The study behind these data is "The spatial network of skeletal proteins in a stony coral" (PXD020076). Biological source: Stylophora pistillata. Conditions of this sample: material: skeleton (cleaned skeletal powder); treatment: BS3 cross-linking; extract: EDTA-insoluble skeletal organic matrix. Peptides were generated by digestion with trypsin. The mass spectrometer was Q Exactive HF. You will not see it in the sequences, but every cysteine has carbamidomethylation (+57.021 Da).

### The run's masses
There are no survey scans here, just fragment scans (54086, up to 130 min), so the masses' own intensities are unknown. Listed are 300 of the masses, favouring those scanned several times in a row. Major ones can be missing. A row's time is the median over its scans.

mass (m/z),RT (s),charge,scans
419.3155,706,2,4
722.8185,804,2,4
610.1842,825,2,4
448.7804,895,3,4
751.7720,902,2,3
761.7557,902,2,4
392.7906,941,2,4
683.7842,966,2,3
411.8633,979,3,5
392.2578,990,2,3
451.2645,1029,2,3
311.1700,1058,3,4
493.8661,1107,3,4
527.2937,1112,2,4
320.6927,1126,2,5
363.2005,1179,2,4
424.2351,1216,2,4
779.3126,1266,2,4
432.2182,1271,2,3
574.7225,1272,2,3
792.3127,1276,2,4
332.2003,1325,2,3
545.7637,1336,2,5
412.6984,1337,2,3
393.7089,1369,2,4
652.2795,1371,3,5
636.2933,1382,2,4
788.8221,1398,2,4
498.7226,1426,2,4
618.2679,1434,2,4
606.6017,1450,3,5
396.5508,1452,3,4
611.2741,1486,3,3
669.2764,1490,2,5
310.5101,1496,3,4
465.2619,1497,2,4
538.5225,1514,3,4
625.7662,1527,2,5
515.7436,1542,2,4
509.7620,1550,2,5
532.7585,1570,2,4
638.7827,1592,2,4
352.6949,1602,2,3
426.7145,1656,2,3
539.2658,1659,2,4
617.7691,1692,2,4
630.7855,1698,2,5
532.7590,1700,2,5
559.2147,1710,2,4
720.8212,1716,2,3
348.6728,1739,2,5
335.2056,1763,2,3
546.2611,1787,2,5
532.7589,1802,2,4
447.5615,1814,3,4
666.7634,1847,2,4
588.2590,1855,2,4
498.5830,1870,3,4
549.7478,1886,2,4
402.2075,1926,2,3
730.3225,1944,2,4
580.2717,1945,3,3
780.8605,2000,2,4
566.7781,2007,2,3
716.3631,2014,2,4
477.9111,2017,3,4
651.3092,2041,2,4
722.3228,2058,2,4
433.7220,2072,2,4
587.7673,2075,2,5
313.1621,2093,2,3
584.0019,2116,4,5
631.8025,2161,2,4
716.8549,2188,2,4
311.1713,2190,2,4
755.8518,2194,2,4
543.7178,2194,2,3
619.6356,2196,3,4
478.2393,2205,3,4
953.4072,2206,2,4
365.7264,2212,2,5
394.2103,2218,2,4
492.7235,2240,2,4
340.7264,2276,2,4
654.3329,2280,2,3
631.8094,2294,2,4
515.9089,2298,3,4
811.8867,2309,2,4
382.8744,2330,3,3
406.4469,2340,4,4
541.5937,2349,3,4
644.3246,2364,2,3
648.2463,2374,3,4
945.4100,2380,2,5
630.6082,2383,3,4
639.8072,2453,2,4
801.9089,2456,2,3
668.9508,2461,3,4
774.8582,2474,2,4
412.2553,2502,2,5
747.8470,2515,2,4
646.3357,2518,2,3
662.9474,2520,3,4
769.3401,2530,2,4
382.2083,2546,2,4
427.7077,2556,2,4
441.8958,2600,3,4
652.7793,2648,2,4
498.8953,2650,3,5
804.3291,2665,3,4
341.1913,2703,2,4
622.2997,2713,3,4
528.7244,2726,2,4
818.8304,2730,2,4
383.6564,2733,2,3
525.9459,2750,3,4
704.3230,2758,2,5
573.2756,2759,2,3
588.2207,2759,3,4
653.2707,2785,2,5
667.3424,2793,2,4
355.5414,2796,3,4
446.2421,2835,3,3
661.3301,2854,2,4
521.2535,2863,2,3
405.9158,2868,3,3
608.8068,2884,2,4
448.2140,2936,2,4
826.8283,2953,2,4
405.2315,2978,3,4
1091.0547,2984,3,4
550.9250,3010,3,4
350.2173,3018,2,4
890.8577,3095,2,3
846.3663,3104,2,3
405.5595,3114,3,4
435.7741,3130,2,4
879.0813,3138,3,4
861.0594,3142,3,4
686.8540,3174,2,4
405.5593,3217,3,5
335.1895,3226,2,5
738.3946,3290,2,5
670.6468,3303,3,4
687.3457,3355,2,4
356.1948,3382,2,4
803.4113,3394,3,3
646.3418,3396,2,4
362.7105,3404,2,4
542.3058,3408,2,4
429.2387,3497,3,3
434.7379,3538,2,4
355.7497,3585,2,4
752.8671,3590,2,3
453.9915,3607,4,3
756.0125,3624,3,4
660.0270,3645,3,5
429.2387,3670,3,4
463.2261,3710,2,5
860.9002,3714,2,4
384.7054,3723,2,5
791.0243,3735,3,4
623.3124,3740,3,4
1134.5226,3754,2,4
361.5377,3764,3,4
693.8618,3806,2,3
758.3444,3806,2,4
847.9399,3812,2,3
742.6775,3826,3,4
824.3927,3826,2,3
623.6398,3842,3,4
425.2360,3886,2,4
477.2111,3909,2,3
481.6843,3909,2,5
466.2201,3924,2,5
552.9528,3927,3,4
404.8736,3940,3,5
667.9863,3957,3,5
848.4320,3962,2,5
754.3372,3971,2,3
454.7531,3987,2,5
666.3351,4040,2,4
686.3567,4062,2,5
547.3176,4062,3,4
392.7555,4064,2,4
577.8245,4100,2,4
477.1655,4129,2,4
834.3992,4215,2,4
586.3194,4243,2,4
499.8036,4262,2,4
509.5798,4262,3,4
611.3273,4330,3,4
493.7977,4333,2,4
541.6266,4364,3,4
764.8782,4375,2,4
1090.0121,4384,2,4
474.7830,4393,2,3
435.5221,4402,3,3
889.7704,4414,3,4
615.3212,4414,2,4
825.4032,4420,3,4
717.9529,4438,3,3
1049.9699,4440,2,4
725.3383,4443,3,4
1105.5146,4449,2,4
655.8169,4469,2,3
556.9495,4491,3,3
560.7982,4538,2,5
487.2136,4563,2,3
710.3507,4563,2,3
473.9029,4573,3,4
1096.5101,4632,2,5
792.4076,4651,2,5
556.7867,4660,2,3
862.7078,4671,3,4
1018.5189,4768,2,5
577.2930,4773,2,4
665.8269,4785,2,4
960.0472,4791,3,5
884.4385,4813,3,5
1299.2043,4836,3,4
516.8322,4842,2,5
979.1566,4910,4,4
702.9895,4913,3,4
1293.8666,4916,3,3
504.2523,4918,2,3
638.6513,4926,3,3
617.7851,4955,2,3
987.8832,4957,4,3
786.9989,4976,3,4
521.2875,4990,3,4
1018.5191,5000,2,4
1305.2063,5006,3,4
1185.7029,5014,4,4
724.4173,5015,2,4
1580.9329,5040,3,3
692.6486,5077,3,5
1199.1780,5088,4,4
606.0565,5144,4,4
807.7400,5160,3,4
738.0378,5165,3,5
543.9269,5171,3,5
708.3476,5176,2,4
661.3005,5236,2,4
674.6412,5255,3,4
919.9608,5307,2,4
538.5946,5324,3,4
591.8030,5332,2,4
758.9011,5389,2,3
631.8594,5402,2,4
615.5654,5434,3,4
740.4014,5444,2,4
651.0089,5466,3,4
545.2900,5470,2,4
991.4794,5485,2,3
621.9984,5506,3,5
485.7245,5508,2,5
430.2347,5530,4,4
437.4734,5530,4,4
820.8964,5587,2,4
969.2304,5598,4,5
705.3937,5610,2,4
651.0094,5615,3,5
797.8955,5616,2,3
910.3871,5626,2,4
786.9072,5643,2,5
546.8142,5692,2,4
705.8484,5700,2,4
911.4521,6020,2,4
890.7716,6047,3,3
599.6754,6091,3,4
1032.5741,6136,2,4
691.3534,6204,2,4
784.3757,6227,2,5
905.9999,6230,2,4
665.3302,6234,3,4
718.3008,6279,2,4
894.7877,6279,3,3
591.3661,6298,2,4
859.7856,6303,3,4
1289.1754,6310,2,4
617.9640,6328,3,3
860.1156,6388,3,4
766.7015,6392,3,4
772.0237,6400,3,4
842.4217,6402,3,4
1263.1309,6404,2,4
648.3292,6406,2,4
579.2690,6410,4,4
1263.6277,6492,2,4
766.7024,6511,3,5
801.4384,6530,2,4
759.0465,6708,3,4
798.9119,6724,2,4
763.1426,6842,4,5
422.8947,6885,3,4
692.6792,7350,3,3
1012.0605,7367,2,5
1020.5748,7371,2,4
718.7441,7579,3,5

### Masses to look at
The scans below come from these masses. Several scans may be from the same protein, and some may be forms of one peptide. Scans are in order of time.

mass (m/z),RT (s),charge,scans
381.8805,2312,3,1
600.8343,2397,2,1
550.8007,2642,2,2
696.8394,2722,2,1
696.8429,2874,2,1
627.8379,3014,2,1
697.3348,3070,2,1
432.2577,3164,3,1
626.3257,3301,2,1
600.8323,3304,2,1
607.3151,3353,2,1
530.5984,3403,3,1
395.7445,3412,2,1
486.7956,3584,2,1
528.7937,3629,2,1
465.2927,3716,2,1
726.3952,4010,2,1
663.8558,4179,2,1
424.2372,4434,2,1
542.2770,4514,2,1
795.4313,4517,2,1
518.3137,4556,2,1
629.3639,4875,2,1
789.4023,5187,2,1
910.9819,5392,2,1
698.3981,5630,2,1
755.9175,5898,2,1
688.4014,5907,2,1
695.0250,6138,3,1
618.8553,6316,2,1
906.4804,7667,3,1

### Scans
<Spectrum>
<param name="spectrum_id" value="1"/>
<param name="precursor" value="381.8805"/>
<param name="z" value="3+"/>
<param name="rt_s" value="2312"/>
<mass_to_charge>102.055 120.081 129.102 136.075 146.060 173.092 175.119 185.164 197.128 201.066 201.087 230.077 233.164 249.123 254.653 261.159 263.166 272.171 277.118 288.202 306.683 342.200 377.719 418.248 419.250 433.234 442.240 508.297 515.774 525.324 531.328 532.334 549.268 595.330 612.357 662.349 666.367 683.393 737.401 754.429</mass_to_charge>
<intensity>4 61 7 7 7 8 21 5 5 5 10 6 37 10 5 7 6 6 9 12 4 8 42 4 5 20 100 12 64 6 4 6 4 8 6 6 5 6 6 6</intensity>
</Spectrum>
Likeliest peptide: LFEAASPRPR - 0.99
Source protein: Agrin (AGRN, A0A2B4SE78)
Marked peaks: 175.119: y1+, 272.171: y2+, 525.324: y4+, 263.166: y4++, 612.357: y5+, 306.683: y5++, 683.393: y6+, 342.200: y6++, 754.429: y7+, 377.719: y7++, 442.240: y8++, 515.774: y9++, 261.159: b2+, 508.297: y4-NH3+, 254.653: y4-NH3++, 595.330: y5-NH3+, 666.367: y6-NH3+, 737.401: y7-NH3+, 433.234: y8-H2O++, 233.164: a2+, 173.092: EA-CO internal, 201.087: EA internal, 249.123: FE-CO internal, 277.118: FE internal, 102.055: imm E, 120.081: imm F

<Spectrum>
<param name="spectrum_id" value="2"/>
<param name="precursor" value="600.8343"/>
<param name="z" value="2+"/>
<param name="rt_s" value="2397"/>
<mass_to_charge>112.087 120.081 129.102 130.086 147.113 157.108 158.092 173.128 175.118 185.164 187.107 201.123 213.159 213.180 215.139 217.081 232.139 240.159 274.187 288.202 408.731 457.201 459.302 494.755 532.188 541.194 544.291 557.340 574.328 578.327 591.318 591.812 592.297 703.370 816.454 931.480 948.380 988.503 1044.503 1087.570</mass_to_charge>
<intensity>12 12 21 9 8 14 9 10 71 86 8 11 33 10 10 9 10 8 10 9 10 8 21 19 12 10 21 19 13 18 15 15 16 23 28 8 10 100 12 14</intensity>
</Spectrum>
Likeliest peptide: IVGDLEDGKVR - 0.99
Source protein: Agrin (AGRN, A0A2B4SE78)
Marked peaks: 175.118: y1+, 274.187: y2+, 459.302: y4+, 574.328: y5+, 703.370: y6+, 816.454: y7+, 408.731: y7++, 931.480: y8+, 988.503: y9+, 494.755: y9++, 1087.570: y10+, 544.291: y10++, 213.159: b2+, 157.108: y1-H2O+, 158.092: y1-NH3+, 185.164: a2+, 112.087: imm R-NH3

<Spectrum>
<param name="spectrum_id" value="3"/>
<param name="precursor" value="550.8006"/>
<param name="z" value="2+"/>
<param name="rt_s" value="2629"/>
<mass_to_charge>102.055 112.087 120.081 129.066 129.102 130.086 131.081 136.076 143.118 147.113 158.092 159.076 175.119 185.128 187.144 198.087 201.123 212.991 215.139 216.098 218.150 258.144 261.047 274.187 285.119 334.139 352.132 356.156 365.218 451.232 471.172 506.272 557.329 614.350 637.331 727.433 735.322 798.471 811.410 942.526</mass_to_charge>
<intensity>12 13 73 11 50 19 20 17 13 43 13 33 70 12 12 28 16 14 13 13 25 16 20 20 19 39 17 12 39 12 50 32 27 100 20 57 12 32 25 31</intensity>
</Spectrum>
Likeliest peptide: ASGSALGPALEK - 0.99
Source protein: Agrin (AGRN, A0A2B4SE78)
Marked peaks: 147.113: y1+, 557.329: y5+, 614.350: y6+, 727.433: y7+, 798.471: y8+, 942.526: y10+, 159.076: b2+, 216.098: b3+, 129.102: y1-H2O+, 130.086: y1-NH3+, 258.144: y2-H2O+, 506.272: y11-H2O++, 198.087: b3-H2O+, 285.119: b4-H2O+, 356.156: b5-H2O+, 131.081: a2+, 185.128: AL internal, 102.055: imm E

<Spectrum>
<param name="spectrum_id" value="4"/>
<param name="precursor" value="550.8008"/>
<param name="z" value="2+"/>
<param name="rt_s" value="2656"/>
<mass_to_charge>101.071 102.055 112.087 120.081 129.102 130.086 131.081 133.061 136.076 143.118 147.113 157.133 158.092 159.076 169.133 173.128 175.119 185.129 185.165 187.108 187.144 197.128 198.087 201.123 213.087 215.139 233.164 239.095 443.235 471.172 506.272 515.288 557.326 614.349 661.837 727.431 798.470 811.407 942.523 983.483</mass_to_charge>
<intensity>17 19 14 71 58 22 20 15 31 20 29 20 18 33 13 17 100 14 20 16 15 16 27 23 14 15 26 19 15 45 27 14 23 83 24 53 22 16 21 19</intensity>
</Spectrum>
Same precursor as scan 3 and at about the same time. The peaks in common include that scan's b2+, y1+, y5+, y6+, y7+, y8+ and y10+.
Likeliest peptide: ASGSALGPALEK - 0.99
Source protein: Agrin (AGRN, A0A2B4SE78)
Marked peaks: 147.113: y1+, 557.326: y5+, 614.349: y6+, 727.431: y7+, 798.470: y8+, 942.523: y10+, 159.076: b2+, 129.102: y1-H2O+, 130.086: y1-NH3+, 506.272: y11-H2O++, 198.087: b3-H2O+, 131.081: a2+, 102.055: imm E

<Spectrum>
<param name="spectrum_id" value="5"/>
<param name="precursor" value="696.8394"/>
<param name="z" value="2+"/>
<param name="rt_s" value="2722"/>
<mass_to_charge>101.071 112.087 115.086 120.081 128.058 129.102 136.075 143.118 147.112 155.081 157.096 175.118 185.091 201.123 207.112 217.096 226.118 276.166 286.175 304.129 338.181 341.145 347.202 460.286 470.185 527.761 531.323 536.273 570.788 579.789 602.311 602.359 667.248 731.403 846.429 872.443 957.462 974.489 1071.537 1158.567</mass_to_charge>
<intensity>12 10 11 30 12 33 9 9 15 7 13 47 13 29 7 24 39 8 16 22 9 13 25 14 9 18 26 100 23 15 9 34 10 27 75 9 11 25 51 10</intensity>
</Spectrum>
Likeliest peptide: FSSPQDEAAIATR - 0.99
Source protein: Collagen alpha-3(VI) chain (COL6A3, A0A2B4RUX8)
Marked peaks: 175.118: y1+, 276.166: y2+, 347.202: y3+, 460.286: y4+, 531.323: y5+, 602.359: y6+, 731.403: y7+, 846.429: y8+, 974.489: y9+, 1071.537: y10+, 536.273: y10++, 1158.567: y11+, 579.789: y11++, 957.462: y9-NH3+, 527.761: y10-NH3++, 570.788: y11-H2O++, 217.096: b2-H2O+, 304.129: b3-H2O+, 207.112: a2+, 157.096: SP-CO internal, 185.091: SP internal, 226.118: PQ internal, 286.175: IAT internal, 341.145: PQD internal, 470.185: PQDE internal, 101.071: imm Q, 112.087: imm R-NH3, 120.081: imm F

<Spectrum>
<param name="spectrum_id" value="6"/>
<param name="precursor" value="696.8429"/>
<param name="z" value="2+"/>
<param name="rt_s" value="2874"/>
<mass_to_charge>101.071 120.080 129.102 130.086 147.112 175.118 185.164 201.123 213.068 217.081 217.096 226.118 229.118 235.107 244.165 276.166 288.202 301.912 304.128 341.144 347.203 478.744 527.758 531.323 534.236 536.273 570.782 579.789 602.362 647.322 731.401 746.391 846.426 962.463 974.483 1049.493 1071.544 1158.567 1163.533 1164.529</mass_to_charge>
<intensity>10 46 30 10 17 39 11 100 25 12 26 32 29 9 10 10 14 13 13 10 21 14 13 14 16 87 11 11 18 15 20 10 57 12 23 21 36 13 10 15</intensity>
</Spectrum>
The same precursor as scan 5, but 3 min later. The peaks in common include scan 5's y6+, y7+, y8+, y9+, y10+, y10++, y11+ and y11++.
Likeliest peptide: FSSPQDEAAIATR - 0.99
Source protein: Collagen alpha-3(VI) chain (COL6A3, A0A2B4RUX8)
Marked peaks: 175.118: y1+, 276.166: y2+, 347.203: y3+, 531.323: y5+, 602.362: y6+, 731.401: y7+, 846.426: y8+, 974.483: y9+, 1071.544: y10+, 536.273: y10++, 1158.567: y11+, 579.789: y11++, 235.107: b2+, 478.744: y9-H2O++, 527.758: y10-NH3++, 570.782: y11-H2O++, 217.096: b2-H2O+, 304.128: b3-H2O+, 226.118: PQ internal, 341.144: PQD internal, 101.071: imm Q, 120.080: imm F

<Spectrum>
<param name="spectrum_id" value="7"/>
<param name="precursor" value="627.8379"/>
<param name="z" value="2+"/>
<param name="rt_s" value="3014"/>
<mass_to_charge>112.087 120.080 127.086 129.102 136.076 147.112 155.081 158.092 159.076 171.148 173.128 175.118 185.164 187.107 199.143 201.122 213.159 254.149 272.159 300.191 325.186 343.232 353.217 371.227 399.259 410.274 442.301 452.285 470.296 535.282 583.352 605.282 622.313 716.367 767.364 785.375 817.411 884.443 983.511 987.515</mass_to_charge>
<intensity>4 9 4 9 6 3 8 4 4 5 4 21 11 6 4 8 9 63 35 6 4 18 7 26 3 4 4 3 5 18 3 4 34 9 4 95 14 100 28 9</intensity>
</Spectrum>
Likeliest peptide: ASLVVYSGTTTR - 0.99
Source protein: Collagen alpha-3(VI) chain (COL6A3, A0A2B4RUX8)
Marked peaks: 175.118: y1+, 535.282: y5+, 622.313: y6+, 785.375: y7+, 884.443: y8+, 983.511: y9+, 159.076: b2+, 272.159: b3+, 371.227: b4+, 470.296: b5+, 158.092: y1-NH3+, 605.282: y6-NH3+, 767.364: y7-H2O+, 254.149: b3-H2O+, 353.217: b4-H2O+, 452.285: b5-H2O+, 343.232: a4+, 442.301: a5+, 171.148: VV-CO internal, 173.128: SL-CO internal, 185.164: LV-CO internal, 199.143: VV internal, 201.122: SL internal, 213.159: LV internal, 300.191: SLV internal, 399.259: SLVV internal, 112.087: imm R-NH3, 136.076: imm Y

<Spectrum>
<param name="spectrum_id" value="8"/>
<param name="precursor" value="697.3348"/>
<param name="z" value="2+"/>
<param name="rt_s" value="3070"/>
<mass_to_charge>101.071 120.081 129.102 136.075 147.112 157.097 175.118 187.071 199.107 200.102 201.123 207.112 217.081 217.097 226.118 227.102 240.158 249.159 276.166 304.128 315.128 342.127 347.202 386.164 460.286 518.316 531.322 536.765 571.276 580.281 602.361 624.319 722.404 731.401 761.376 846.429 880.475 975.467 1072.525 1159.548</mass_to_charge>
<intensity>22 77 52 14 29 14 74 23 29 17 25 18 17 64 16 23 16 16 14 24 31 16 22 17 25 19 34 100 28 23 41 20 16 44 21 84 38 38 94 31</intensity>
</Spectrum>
Relative to scan 6, this peptide measures about 0.98 Da heavier. The peaks in common include that scan's y1+, y2+, y3+, y5+, y6+, y7+ and y8+. Moved by the same mass, divided by the ion's charge: that scan's y9+ to 975.467, y10+ to 1072.525, y10++ to 536.765, y11+ to 1159.548, y11++ to 580.281.
Likeliest peptide: FSSPQ(deam)DEAAIATR - 0.99
Source protein: Collagen alpha-3(VI) chain (COL6A3, A0A2B4RUX8)
Marked peaks: 175.118: y1+, 276.166: y2+, 347.202: y3+, 460.286: y4+, 531.322: y5+, 602.361: y6+, 731.401: y7+, 846.429: y8+, 975.467: y9+, 1072.525: y10+, 536.765: y10++, 1159.548: y11+, 580.281: y11++, 571.276: y11-H2O++, 217.097: b2-H2O+, 304.128: b3-H2O+, 207.112: a2+, 199.107: PQ(deam)-CO internal, 227.102: PQ(deam) internal, 342.127: PQ(deam)D internal, 120.081: imm F

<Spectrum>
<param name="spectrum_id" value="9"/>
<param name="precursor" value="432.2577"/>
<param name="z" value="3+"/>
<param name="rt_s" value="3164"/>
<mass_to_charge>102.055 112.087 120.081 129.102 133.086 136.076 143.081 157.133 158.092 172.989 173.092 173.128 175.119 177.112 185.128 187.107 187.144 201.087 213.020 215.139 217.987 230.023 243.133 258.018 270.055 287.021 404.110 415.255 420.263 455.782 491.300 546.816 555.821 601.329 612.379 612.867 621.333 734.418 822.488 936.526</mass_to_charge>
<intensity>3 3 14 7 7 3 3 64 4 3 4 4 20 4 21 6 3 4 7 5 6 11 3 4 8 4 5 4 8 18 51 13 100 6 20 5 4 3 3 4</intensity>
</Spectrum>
Likeliest peptide: ALEAAARPLLNR - 0.99
Source protein: Collagen alpha-3(VI) chain (COL6A3, A0A2B4RUX8)
Marked peaks: 175.119: y1+, 612.379: y5+, 420.263: y7++, 455.782: y8++, 491.300: y9++, 555.821: y10++, 185.128: b2+, 158.092: y1-NH3+, 822.488: y7-NH3+, 546.816: y10-H2O++, 157.133: a2+, 143.081: AA internal, 173.092: EA-CO internal, 201.087: EA internal, 215.139: LE-CO internal, 243.133: LE internal, 102.055: imm E, 112.087: imm R-NH3

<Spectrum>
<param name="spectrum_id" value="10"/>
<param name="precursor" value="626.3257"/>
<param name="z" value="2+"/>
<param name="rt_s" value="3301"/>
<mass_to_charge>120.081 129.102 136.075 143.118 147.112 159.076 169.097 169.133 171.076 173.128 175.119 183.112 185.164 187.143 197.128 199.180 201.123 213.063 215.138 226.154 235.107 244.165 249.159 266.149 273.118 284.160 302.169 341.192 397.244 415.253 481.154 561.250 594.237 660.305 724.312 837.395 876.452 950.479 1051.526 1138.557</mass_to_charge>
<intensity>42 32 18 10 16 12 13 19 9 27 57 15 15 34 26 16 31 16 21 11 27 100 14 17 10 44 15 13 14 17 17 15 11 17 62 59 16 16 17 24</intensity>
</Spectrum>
Likeliest peptide: ISTIIYSDDPK - 0.99
Source protein: Collagen alpha-3(VI) chain (COL6A3, A0A2B4RUX8)
Marked peaks: 147.112: y1+, 244.165: y2+, 561.250: y5+, 724.312: y6+, 837.395: y7+, 950.479: y8+, 1051.526: y9+, 1138.557: y10+, 201.123: b2+, 302.169: b3+, 415.253: b4+, 129.102: y1-H2O+, 226.154: y2-H2O+, 183.112: b2-H2O+, 284.160: b3-H2O+, 397.244: b4-H2O+, 173.128: a2+, 187.143: TI-CO internal, 197.128: TI-H2O internal, 215.138: TI internal, 481.154: YSDD internal, 136.075: imm Y

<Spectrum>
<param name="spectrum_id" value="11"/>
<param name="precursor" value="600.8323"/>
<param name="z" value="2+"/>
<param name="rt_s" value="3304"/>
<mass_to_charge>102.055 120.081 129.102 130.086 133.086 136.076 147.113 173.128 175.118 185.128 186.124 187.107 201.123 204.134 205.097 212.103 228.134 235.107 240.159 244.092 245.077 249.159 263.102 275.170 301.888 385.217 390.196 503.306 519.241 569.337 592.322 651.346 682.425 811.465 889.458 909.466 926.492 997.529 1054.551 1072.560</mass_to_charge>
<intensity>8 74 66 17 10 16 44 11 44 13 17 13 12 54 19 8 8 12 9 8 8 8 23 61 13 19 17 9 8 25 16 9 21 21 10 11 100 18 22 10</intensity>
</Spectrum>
Likeliest peptide: RIDLALEDAGK - 0.99
Source protein: Collagen alpha-3(VI) chain (COL6A3, A0A2B4RUX8)
Marked peaks: 147.113: y1+, 204.134: y2+, 275.170: y3+, 390.196: y4+, 519.241: y5+, 385.217: b3+, 569.337: b5+, 682.425: b6+, 811.465: b7+, 926.492: b8+, 997.529: b9+, 1054.551: b10+, 129.102: y1-H2O+, 130.086: y1-NH3+, 186.124: y2-H2O+, 187.107: y2-NH3+, 909.466: b8-NH3+, 592.322: parent-NH3++, 185.128: LA internal, 244.092: DAG internal, 245.077: ED internal, 102.055: imm E

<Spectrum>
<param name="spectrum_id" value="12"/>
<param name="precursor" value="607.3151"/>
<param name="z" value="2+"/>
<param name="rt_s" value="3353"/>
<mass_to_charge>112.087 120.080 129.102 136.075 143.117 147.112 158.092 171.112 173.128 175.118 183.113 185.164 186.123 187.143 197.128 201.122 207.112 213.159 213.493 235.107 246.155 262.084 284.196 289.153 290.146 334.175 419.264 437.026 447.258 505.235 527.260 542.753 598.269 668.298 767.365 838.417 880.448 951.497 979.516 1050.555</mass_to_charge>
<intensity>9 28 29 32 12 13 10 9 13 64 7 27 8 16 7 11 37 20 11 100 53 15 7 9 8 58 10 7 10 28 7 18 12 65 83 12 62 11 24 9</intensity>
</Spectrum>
Likeliest peptide: YAVIVYGSDAR - 0.99
Source protein: Agrin (AGRN, A0A2B4SE78)
Marked peaks: 175.118: y1+, 246.155: y2+, 505.235: y5+, 668.298: y6+, 767.365: y7+, 880.448: y8+, 979.516: y9+, 1050.555: y10+, 235.107: b2+, 334.175: b3+, 447.258: b4+, 158.092: y1-NH3+, 207.112: a2+, 419.264: a4+, 143.117: AV-CO internal, 171.112: AV internal, 185.164: VI-CO internal, 213.159: VI internal, 284.196: AVI internal, 112.087: imm R-NH3, 136.075: imm Y

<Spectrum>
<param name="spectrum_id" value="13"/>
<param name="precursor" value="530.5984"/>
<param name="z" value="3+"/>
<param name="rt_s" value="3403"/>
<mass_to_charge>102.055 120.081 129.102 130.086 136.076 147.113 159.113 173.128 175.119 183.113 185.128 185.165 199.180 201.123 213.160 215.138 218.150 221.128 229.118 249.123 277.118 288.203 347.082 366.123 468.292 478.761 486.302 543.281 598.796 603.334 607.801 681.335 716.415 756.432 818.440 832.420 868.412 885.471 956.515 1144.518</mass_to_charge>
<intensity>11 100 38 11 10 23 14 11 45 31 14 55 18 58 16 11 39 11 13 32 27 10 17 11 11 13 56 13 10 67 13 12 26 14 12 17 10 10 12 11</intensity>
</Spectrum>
Likeliest peptide: EVFEEAEGLRPDAK - 0.99
Source protein: Agrin (AGRN, A0A2B4SE78)
Marked peaks: 147.113: y1+, 218.150: y2+, 756.432: y7+, 885.471: y8+, 956.515: y9+, 478.761: y9++, 543.281: y10++, 607.801: y11++, 681.335: y12++, 229.118: b2+, 129.102: y1-H2O+, 130.086: y1-NH3+, 598.796: y11-H2O++, 102.055: a1+, 201.123: a2+, 120.081: imm F

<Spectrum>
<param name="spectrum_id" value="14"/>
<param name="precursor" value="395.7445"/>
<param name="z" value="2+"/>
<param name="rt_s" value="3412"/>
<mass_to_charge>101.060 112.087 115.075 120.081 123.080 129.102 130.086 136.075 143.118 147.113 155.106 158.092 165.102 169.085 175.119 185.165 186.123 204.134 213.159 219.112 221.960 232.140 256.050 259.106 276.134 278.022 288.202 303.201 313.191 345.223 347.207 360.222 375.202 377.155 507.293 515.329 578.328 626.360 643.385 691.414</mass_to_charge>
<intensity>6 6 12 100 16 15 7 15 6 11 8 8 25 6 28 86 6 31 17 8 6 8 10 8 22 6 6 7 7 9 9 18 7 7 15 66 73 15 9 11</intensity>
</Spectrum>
Likeliest peptide: VIAFGVGK - 0.99
Source protein: Collagen alpha-3(VI) chain (COL6A3, A0A2B4RUX8)
Marked peaks: 147.113: y1+, 204.134: y2+, 303.201: y3+, 360.222: y4+, 507.293: y5+, 578.328: y6+, 691.414: y7+, 213.159: b2+, 129.102: y1-H2O+, 130.086: y1-NH3+, 186.123: y2-H2O+, 626.360: b7-H2O+, 185.165: a2+, 219.112: AF internal, 276.134: AFG internal, 375.202: AFGV internal, 120.081: imm F

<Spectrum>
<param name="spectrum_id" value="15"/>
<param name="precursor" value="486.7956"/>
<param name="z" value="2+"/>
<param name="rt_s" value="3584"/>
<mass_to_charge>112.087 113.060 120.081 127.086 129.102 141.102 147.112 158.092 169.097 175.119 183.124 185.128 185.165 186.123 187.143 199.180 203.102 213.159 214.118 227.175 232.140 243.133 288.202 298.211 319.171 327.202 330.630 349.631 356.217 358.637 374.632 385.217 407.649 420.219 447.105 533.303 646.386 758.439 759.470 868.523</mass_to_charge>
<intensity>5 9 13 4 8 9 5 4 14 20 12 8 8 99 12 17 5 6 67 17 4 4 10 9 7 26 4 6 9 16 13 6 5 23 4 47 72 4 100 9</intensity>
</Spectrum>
Likeliest peptide: NVILLTSGR - 0.99
Source protein: Collagen alpha-3(VI) chain (COL6A3, A0A2B4RUX8)
Marked peaks: 175.119: y1+, 232.140: y2+, 319.171: y3+, 420.219: y4+, 533.303: y5+, 646.386: y6+, 759.470: y7+, 214.118: b2+, 327.202: b3+, 158.092: y1-NH3+, 186.123: a2+, 185.165: VI-CO internal, 199.180: IL-CO internal, 213.159: VI internal, 227.175: IL internal, 112.087: imm R-NH3

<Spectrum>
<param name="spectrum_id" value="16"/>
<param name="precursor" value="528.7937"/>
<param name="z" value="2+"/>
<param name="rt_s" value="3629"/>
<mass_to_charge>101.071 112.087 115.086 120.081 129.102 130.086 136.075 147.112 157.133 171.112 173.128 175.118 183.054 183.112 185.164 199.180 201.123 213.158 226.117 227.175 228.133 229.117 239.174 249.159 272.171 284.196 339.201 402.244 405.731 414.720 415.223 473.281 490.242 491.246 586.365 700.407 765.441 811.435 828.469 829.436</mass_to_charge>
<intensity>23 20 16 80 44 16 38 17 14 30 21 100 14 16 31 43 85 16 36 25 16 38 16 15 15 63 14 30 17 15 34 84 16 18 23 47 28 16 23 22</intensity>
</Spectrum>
Likeliest peptide: DLQNIAGGIR - 0.99
Source protein: Collagen alpha-3(VI) chain (COL6A3, A0A2B4RUX8)
Marked peaks: 175.118: y1+, 402.244: y4+, 473.281: y5+, 586.365: y6+, 700.407: y7+, 828.469: y8+, 229.117: b2+, 811.435: y8-NH3+, 201.123: a2+, 228.133: GGI internal, 101.071: imm Q, 112.087: imm R-NH3

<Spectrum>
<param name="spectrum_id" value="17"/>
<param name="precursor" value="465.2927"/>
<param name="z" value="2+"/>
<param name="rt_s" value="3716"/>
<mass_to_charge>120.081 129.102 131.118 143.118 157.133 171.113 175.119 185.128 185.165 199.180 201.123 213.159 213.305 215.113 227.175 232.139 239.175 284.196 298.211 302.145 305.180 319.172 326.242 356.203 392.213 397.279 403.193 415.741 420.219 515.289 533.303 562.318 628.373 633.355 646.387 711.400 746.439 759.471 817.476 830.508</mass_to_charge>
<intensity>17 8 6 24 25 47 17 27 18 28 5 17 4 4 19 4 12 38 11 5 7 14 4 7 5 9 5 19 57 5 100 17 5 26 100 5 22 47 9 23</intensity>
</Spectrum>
Likeliest peptide: VAILLTSGR - 0.99
Source protein: Collagen alpha-3(VI) chain (COL6A3, A0A2B4RUX8)
Marked peaks: 175.119: y1+, 232.139: y2+, 319.172: y3+, 420.219: y4+, 533.303: y5+, 646.387: y6+, 759.471: y7+, 830.508: y8+, 171.113: b2+, 284.196: b3+, 397.279: b4+, 215.113: y2-NH3+, 302.145: y3-NH3+, 403.193: y4-NH3+, 515.289: y5-H2O+, 628.373: y6-H2O+, 143.118: a2+, 157.133: AI-CO internal, 185.128: AI internal, 199.180: IL-CO internal, 227.175: IL internal, 298.211: AIL internal

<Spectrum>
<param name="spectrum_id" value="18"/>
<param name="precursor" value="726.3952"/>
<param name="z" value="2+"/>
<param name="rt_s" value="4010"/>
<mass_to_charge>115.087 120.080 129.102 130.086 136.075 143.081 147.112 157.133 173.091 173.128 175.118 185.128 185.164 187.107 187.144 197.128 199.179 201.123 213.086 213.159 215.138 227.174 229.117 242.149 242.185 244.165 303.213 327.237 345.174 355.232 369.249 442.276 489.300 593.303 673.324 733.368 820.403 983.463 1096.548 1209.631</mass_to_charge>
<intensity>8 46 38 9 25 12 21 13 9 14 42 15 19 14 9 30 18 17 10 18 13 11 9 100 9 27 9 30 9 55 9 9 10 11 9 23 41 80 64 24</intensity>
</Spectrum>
Likeliest peptide: AAVIIYSDETQLK picked at isotope +1 - 0.99
Source protein: Collagen alpha-3(VI) chain (COL6A3, A0A2B4RUX8)
Marked peaks: 147.112: y1+, 489.300: y4+, 733.368: y6+, 820.403: y7+, 983.463: y8+, 1096.548: y9+, 1209.631: y10+, 143.081: b2+, 242.149: b3+, 355.232: b4+, 129.102: y1-H2O+, 130.086: y1-NH3+, 242.185: y2-H2O+, 115.087: a2+, 327.237: a4+, 185.164: VI-CO internal, 199.179: II-CO internal, 213.159: VI internal, 227.174: II internal, 136.075: imm Y

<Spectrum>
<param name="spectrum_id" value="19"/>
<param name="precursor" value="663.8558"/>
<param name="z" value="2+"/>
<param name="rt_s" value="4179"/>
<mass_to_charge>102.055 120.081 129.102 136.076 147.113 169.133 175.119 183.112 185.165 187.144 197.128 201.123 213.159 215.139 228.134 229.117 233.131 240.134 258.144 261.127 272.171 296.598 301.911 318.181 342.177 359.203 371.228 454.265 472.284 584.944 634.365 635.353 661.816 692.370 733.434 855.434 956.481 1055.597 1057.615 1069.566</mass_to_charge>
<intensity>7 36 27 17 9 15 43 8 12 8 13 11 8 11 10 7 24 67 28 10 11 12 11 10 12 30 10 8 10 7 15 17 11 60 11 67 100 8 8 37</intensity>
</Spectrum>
Likeliest peptide: ASVITYGYIPSR - 0.99
Source protein: Collagen alpha-3(VI) chain (COL6A3, A0A2B4RUX8)
Marked peaks: 175.119: y1+, 359.203: y3+, 956.481: y8+, 1069.566: y9+, 258.144: b3+, 371.228: b4+, 342.177: y3-NH3+, 240.134: b3-H2O+, 454.265: b5-H2O+, 185.165: VI-CO internal, 187.144: IT-CO internal, 197.128: IT-H2O internal, 213.159: VI internal, 215.139: IT internal, 136.076: imm Y

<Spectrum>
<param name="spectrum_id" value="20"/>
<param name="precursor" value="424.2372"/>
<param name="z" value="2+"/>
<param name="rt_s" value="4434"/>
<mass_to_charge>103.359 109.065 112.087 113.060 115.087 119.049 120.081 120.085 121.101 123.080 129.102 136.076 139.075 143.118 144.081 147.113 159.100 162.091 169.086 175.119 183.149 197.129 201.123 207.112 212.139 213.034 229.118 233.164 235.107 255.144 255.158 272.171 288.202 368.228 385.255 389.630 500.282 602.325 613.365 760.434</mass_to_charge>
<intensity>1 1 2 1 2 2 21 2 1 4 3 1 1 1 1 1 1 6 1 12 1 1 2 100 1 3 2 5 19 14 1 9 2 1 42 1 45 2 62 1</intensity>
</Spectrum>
Likeliest peptide: SFIDLPR - 0.95
Source protein: Collagen alpha-3(VI) chain (COL6A3, A0A2B4RUX8)
Marked peaks: 175.119: y1+, 272.171: y2+, 385.255: y3+, 500.282: y4+, 613.365: y5+, 760.434: y6+, 235.107: b2+, 255.144: y2-NH3+, 368.228: y3-NH3+, 207.112: a2+, 201.123: ID-CO internal, 229.118: ID internal, 112.087: imm R-NH3, 120.081: imm F

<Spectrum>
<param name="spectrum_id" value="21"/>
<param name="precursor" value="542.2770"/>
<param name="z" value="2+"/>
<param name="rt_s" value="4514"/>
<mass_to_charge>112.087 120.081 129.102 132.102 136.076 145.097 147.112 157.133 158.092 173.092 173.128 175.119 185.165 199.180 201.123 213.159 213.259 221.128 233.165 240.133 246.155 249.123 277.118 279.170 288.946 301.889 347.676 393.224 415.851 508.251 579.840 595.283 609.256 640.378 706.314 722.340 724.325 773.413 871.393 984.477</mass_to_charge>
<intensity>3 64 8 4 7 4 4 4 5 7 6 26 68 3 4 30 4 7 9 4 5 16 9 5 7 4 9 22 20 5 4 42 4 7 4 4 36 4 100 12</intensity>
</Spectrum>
Likeliest peptide: VLFESDFAR - 0.99
Source protein: Agrin (AGRN, A0A2B4SE78)
Marked peaks: 175.119: y1+, 246.155: y2+, 393.224: y3+, 508.251: y4+, 595.283: y5+, 724.325: y6+, 871.393: y7+, 984.477: y8+, 213.159: b2+, 158.092: y1-NH3+, 706.314: y6-H2O+, 185.165: a2+, 249.123: FE-CO internal, 277.118: FE internal, 112.087: imm R-NH3, 120.081: imm F

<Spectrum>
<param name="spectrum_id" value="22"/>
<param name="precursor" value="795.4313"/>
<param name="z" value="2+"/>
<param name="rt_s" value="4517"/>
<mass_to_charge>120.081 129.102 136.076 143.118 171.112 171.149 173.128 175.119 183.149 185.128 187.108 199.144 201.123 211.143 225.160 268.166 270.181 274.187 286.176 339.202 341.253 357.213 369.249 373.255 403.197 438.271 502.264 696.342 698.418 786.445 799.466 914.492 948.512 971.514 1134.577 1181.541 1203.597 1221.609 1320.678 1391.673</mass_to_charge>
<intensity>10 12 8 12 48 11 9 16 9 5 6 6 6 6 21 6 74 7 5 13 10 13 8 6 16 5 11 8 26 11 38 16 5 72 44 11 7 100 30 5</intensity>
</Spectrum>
Likeliest peptide: VAVVSYGDTPVEVVR - 0.99
Source protein: Collagen alpha-3(VI) chain (COL6A3, A0A2B4RUX8)
Marked peaks: 175.119: y1+, 274.187: y2+, 373.255: y3+, 698.418: y6+, 799.466: y7+, 914.492: y8+, 971.514: y9+, 1134.577: y10+, 1221.609: y11+, 1320.678: y12+, 171.112: b2+, 270.181: b3+, 369.249: b4+, 1203.597: y11-H2O+, 438.271: b5-H2O+, 143.118: a2+, 341.253: a4+, 171.149: VV-CO internal, 187.108: VS internal, 199.144: VV internal, 268.166: VVS-H2O internal, 286.176: VVS internal, 357.213: AVVS internal, 136.076: imm Y

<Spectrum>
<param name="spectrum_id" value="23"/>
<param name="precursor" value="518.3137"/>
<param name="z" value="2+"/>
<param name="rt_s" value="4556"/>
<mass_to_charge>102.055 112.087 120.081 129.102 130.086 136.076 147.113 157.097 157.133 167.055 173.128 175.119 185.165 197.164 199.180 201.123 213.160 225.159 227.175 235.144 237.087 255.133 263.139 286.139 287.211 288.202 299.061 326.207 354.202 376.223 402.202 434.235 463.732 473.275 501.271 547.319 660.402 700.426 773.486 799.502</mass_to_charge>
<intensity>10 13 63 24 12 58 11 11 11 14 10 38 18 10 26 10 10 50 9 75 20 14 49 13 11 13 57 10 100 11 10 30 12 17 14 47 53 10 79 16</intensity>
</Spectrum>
Likeliest peptide: YVILLTTGR - 0.99
Source protein: Collagen alpha-3(VI) chain (COL6A3, A0A2B4RUX8)
Marked peaks: 175.119: y1+, 434.235: y4+, 547.319: y5+, 660.402: y6+, 773.486: y7+, 263.139: b2+, 376.223: b3+, 235.144: a2+, 185.165: VI-CO internal, 199.180: IL-CO internal, 213.160: VI internal, 227.175: IL internal, 112.087: imm R-NH3, 136.076: imm Y

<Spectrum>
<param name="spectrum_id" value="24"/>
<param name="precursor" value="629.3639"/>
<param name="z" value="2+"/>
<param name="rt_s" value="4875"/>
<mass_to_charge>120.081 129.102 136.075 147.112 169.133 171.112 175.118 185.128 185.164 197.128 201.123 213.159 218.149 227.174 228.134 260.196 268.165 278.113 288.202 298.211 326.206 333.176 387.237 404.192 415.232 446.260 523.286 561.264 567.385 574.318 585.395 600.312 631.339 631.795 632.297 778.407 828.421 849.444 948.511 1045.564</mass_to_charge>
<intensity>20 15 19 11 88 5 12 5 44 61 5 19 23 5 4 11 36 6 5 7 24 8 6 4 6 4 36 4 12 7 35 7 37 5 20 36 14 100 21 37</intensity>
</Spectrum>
Likeliest peptide: IVPVAFGGAIDAK - 0.99
Source protein: Agrin (AGRN, A0A2B4SE78)
Marked peaks: 147.112: y1+, 218.149: y2+, 333.176: y3+, 446.260: y4+, 574.318: y6+, 631.339: y7+, 778.407: y8+, 849.444: y9+, 948.511: y10+, 1045.564: y11+, 523.286: y11++, 213.159: b2+, 129.102: y1-H2O+, 201.123: y2-NH3+, 185.164: a2+, 169.133: VP-CO internal, 171.112: VA internal, 185.128: AI internal, 197.128: VP internal, 268.165: PVA internal, 415.232: PVAF internal, 120.081: imm F

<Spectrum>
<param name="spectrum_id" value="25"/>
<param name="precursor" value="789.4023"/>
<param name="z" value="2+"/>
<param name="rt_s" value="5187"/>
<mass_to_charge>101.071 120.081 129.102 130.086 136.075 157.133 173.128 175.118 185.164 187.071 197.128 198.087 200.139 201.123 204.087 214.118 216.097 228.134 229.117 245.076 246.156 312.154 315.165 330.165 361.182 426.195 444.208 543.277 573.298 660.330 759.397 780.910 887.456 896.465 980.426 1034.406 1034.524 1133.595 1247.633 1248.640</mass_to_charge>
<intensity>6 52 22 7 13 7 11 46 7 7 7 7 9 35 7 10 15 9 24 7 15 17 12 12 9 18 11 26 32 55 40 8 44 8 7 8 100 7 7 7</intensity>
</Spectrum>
Likeliest peptide: DLTNVFQVSPTEAR picked at isotope +1 - 0.99
Source protein: Collagen alpha-3(VI) chain (COL6A3, A0A2B4RUX8)
Marked peaks: 175.118: y1+, 246.156: y2+, 573.298: y5+, 660.330: y6+, 759.397: y7+, 887.456: y8+, 1034.524: y9+, 1133.595: y10+, 1247.633: y11+, 229.117: b2+, 330.165: b3+, 444.208: b4+, 543.277: b5+, 312.154: b3-H2O+, 426.195: b4-H2O+, 201.123: a2+, 198.087: TN-H2O internal, 200.139: QV-CO internal, 214.118: NV internal, 216.097: TN internal, 228.134: QV internal, 315.165: TNV internal, 101.071: imm Q, 120.081: imm F, 1248.640: y11+ isotope

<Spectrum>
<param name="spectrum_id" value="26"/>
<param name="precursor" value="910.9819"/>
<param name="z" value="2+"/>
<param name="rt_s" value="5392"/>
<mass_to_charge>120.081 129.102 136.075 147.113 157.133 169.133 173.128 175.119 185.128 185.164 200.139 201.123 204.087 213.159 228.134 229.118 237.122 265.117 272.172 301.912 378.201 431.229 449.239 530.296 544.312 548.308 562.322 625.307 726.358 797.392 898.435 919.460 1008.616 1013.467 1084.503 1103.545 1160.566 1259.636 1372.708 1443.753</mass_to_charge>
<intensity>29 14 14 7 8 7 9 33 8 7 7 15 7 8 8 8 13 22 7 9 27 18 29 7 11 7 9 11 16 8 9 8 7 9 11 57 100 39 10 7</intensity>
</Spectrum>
Likeliest peptide: TYLALVGPSPNIQEYR - 0.99
Source protein: Collagen alpha-3(VI) chain (COL6A3, A0A2B4RUX8)
Marked peaks: 175.119: y1+, 919.460: y7+, 1103.545: y9+, 1160.566: y10+, 1259.636: y11+, 1372.708: y12+, 1443.753: y13+, 265.117: b2+, 378.201: b3+, 449.239: b4+, 562.322: b5+, 431.229: b4-H2O+, 544.312: b5-H2O+, 237.122: a2+, 157.133: LA-CO internal, 185.128: LA internal, 185.164: LV-CO internal, 200.139: NI-CO internal, 213.159: LV internal, 228.134: NI internal, 136.075: imm Y

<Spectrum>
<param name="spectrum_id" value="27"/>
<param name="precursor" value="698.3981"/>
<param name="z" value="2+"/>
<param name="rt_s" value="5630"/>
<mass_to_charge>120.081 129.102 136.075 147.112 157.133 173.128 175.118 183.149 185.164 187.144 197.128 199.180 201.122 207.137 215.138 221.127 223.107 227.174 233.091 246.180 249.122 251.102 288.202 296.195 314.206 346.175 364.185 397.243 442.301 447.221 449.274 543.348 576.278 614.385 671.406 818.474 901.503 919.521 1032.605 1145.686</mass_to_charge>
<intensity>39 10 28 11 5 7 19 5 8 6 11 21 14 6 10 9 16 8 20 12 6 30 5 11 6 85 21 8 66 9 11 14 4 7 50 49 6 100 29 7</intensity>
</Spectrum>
Likeliest peptide: YSLITFGATPVVK - 0.99
Source protein: Agrin (AGRN, A0A2B4SE78)
Marked peaks: 147.112: y1+, 246.180: y2+, 442.301: y4+, 543.348: y5+, 614.385: y6+, 671.406: y7+, 818.474: y8+, 919.521: y9+, 1032.605: y10+, 1145.686: y11+, 251.102: b2+, 364.185: b3+, 129.102: y1-H2O+, 901.503: y9-H2O+, 233.091: b2-H2O+, 346.175: b3-H2O+, 223.107: a2+, 173.128: SL-CO internal, 187.144: IT-CO internal, 197.128: PV internal, 199.180: LI-CO internal, 201.122: SL internal, 215.138: IT internal, 221.127: TF-CO internal, 227.174: LI internal, 249.122: TF internal, 296.195: PVV internal, 314.206: SLI internal, 397.243: TPVV internal, 120.081: imm F, 136.075: imm Y

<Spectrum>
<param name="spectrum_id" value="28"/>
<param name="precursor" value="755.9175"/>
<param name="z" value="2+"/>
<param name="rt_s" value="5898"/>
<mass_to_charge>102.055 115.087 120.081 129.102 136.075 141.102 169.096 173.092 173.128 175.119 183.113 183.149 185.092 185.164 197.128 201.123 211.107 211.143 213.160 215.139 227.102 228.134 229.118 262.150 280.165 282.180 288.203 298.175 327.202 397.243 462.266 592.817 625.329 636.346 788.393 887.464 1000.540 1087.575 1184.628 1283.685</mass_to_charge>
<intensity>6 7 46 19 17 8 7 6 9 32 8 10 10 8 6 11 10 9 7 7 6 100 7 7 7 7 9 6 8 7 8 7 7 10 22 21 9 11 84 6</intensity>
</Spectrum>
Likeliest peptide: LNVPSIVYYSISR - 0.99
Source protein: Collagen alpha-3(VI) chain (COL6A3, A0A2B4RUX8)
Marked peaks: 175.119: y1+, 262.150: y2+, 462.266: y4+, 625.329: y5+, 788.393: y6+, 887.464: y7+, 1000.540: y8+, 1087.575: y9+, 1184.628: y10+, 592.817: y10++, 1283.685: y11+, 228.134: b2+, 327.202: b3+, 211.107: b2-NH3+, 173.128: SI-CO internal, 183.113: SI-H2O internal, 185.092: PS internal, 185.164: IV-CO internal, 197.128: VP internal, 201.123: SI internal, 213.160: IV internal, 280.165: PSI-H2O internal, 298.175: PSI internal, 397.243: VPSI internal, 136.075: imm Y

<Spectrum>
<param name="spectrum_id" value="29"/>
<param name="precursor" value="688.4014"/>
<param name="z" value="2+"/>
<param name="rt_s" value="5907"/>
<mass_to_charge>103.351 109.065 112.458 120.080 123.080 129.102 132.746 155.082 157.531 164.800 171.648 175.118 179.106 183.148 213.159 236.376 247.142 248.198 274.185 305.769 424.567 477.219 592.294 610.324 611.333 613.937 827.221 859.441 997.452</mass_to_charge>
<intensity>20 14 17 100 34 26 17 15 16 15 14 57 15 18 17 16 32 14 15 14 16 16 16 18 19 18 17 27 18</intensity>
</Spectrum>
Likeliest peptide: unidentified

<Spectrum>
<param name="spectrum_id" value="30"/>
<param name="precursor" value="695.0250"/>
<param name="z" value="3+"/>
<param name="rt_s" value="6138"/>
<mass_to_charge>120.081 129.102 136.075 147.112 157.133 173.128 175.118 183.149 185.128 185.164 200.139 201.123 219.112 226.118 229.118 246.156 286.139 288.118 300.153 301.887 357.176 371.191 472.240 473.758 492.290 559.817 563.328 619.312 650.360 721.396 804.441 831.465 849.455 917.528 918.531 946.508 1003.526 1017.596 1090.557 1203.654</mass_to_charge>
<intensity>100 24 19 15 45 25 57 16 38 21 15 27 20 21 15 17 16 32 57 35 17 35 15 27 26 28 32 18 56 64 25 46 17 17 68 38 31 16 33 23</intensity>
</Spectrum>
Likeliest peptide: ATDLAFVFGASGPQASAVFAR - 0.99
Source protein: Agrin (AGRN, A0A2B4SE78)
Marked peaks: 175.118: y1+, 246.156: y2+, 492.290: y4+, 563.328: y5+, 650.360: y6+, 721.396: y7+, 849.455: y8+, 946.508: y9+, 473.758: y9++, 1003.526: y10+, 1090.557: y11+, 288.118: b3+, 472.240: b5+, 619.312: b6+, 201.123: DL-CO internal, 219.112: AF internal, 226.118: PQ internal, 229.118: DL internal, 120.081: imm F
Likely interfering peptide: ALDAVIESVTGALK, 2+, precursor 693.90. Ions: 147.112: y1+, 185.128: b2+, 300.153: b3+, 371.191: b4+, 804.441: y8+, 917.528: y9+

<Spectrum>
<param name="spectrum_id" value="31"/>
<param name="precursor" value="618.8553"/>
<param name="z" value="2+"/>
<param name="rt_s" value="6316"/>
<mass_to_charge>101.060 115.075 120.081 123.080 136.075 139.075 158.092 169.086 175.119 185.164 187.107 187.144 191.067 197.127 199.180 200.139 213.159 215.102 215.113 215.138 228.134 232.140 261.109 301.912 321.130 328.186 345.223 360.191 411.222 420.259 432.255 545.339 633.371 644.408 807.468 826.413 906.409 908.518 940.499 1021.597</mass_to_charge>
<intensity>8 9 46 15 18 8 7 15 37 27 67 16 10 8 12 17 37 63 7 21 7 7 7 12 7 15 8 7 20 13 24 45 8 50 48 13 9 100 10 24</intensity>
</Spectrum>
Likeliest peptide: DVITYVISLGR picked at isotope +1 - 0.99
Source protein: Collagen alpha-3(VI) chain (COL6A3, A0A2B4RUX8)
Marked peaks: 175.119: y1+, 232.140: y2+, 345.223: y3+, 432.255: y4+, 545.339: y5+, 644.408: y6+, 807.468: y7+, 908.518: y8+, 1021.597: y9+, 215.102: b2+, 328.186: b3+, 158.092: y1-NH3+, 215.113: y2-NH3+, 411.222: b4-H2O+, 187.107: a2+, 185.164: VI-CO internal, 187.144: IT-CO internal, 197.127: IT-H2O internal, 213.159: VI internal, 215.138: IT internal, 136.075: imm Y

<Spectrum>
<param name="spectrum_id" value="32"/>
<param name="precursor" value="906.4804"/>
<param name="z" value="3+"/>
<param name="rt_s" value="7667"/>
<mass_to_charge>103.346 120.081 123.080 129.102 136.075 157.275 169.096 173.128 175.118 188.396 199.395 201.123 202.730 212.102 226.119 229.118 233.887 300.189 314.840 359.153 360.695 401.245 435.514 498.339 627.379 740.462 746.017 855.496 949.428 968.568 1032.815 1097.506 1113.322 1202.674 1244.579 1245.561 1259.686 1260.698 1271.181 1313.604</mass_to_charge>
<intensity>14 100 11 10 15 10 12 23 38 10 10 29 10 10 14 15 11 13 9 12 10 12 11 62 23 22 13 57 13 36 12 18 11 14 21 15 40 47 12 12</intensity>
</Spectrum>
Likeliest peptide: SLVENPNDDLFLVGSFLDLEPLLR picked at isotope +2 - 0.99
Source protein: Collagen alpha-3(VI) chain (COL6A3, A0A2B4RUX8)
Marked peaks: 175.118: y1+, 498.339: y4+, 627.379: y5+, 740.462: y6+, 855.496: y7+, 968.568: y8+, 1202.674: y10+, 1259.686: y11+, 201.123: b2+, 300.189: b3+, 1097.506: b10+, 1244.579: b11+, 173.128: a2+, 212.102: NP internal, 229.118: VE internal, 120.081: imm F, 1260.698: y11+ isotope

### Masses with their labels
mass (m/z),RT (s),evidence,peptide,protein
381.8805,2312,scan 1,LFEAASPRPR,AGRN
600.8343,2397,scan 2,IVGDLEDGKVR,AGRN
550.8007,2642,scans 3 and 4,ASGSALGPALEK,AGRN
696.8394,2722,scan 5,FSSPQDEAAIATR,COL6A3
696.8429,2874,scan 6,FSSPQDEAAIATR,COL6A3
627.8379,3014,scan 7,ASLVVYSGTTTR,COL6A3
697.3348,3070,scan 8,FSSPQ(deam)DEAAIATR,COL6A3
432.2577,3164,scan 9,ALEAAARPLLNR,COL6A3
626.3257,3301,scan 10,ISTIIYSDDPK,COL6A3
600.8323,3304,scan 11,RIDLALEDAGK,COL6A3
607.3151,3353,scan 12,YAVIVYGSDAR,AGRN
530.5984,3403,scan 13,EVFEEAEGLRPDAK,AGRN
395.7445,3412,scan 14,VIAFGVGK,COL6A3
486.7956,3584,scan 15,NVILLTSGR,COL6A3
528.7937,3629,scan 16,DLQNIAGGIR,COL6A3
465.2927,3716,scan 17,VAILLTSGR,COL6A3
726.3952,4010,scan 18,AAVIIYSDETQLK picked at isotope +1,COL6A3
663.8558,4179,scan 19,ASVITYGYIPSR,COL6A3
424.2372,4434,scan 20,SFIDLPR,COL6A3
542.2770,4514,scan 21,VLFESDFAR,AGRN
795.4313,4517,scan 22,VAVVSYGDTPVEVVR,COL6A3
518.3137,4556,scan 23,YVILLTTGR,COL6A3
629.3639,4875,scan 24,IVPVAFGGAIDAK,AGRN
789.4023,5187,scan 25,DLTNVFQVSPTEAR picked at isotope +1,COL6A3
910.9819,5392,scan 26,TYLALVGPSPNIQEYR,COL6A3
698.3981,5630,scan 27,YSLITFGATPVVK,AGRN
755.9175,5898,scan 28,LNVPSIVYYSISR,COL6A3
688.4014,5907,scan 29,not assigned,-
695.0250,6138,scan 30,ATDLAFVFGASGPQASAVFAR,AGRN
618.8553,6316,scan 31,DVITYVISLGR picked at isotope +1,COL6A3
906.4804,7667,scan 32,SLVENPNDDLFLVGSFLDLEPLLR picked at isotope +2,COL6A3

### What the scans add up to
- Scans 1, 2, 3, 4, 12, 13, 21, 24, 27 and 30: 9 peptides of Agrin (AGRN, A0A2B4SE78). These scans cover residues 273-286, 460-469, 630-641, 779-791, 958-968, 1051-1063, 1191-1199, 1408-1418 and 1978-1998 of its 4825 residues.
- Scans 5, 6, 7, 8, 9, 10, 11, 14, 15, 16, 17, 18, 19, 20, 22, 23, 25, 26, 28, 31 and 32: 19 peptides of Collagen alpha-3(VI) chain (COL6A3, A0A2B4RUX8). These scans cover residues 285-292, 637-645, 846-857, 1460-1466, 1590-1598, 1617-1627, 2175-2184, 3523-3538, 3981-3993, 4843-4855, 5152-5175, 5272-5296, 5852-5863, 6994-7005, 7033-7043, 7055-7063 and 7184-7211 of its 10555 residues.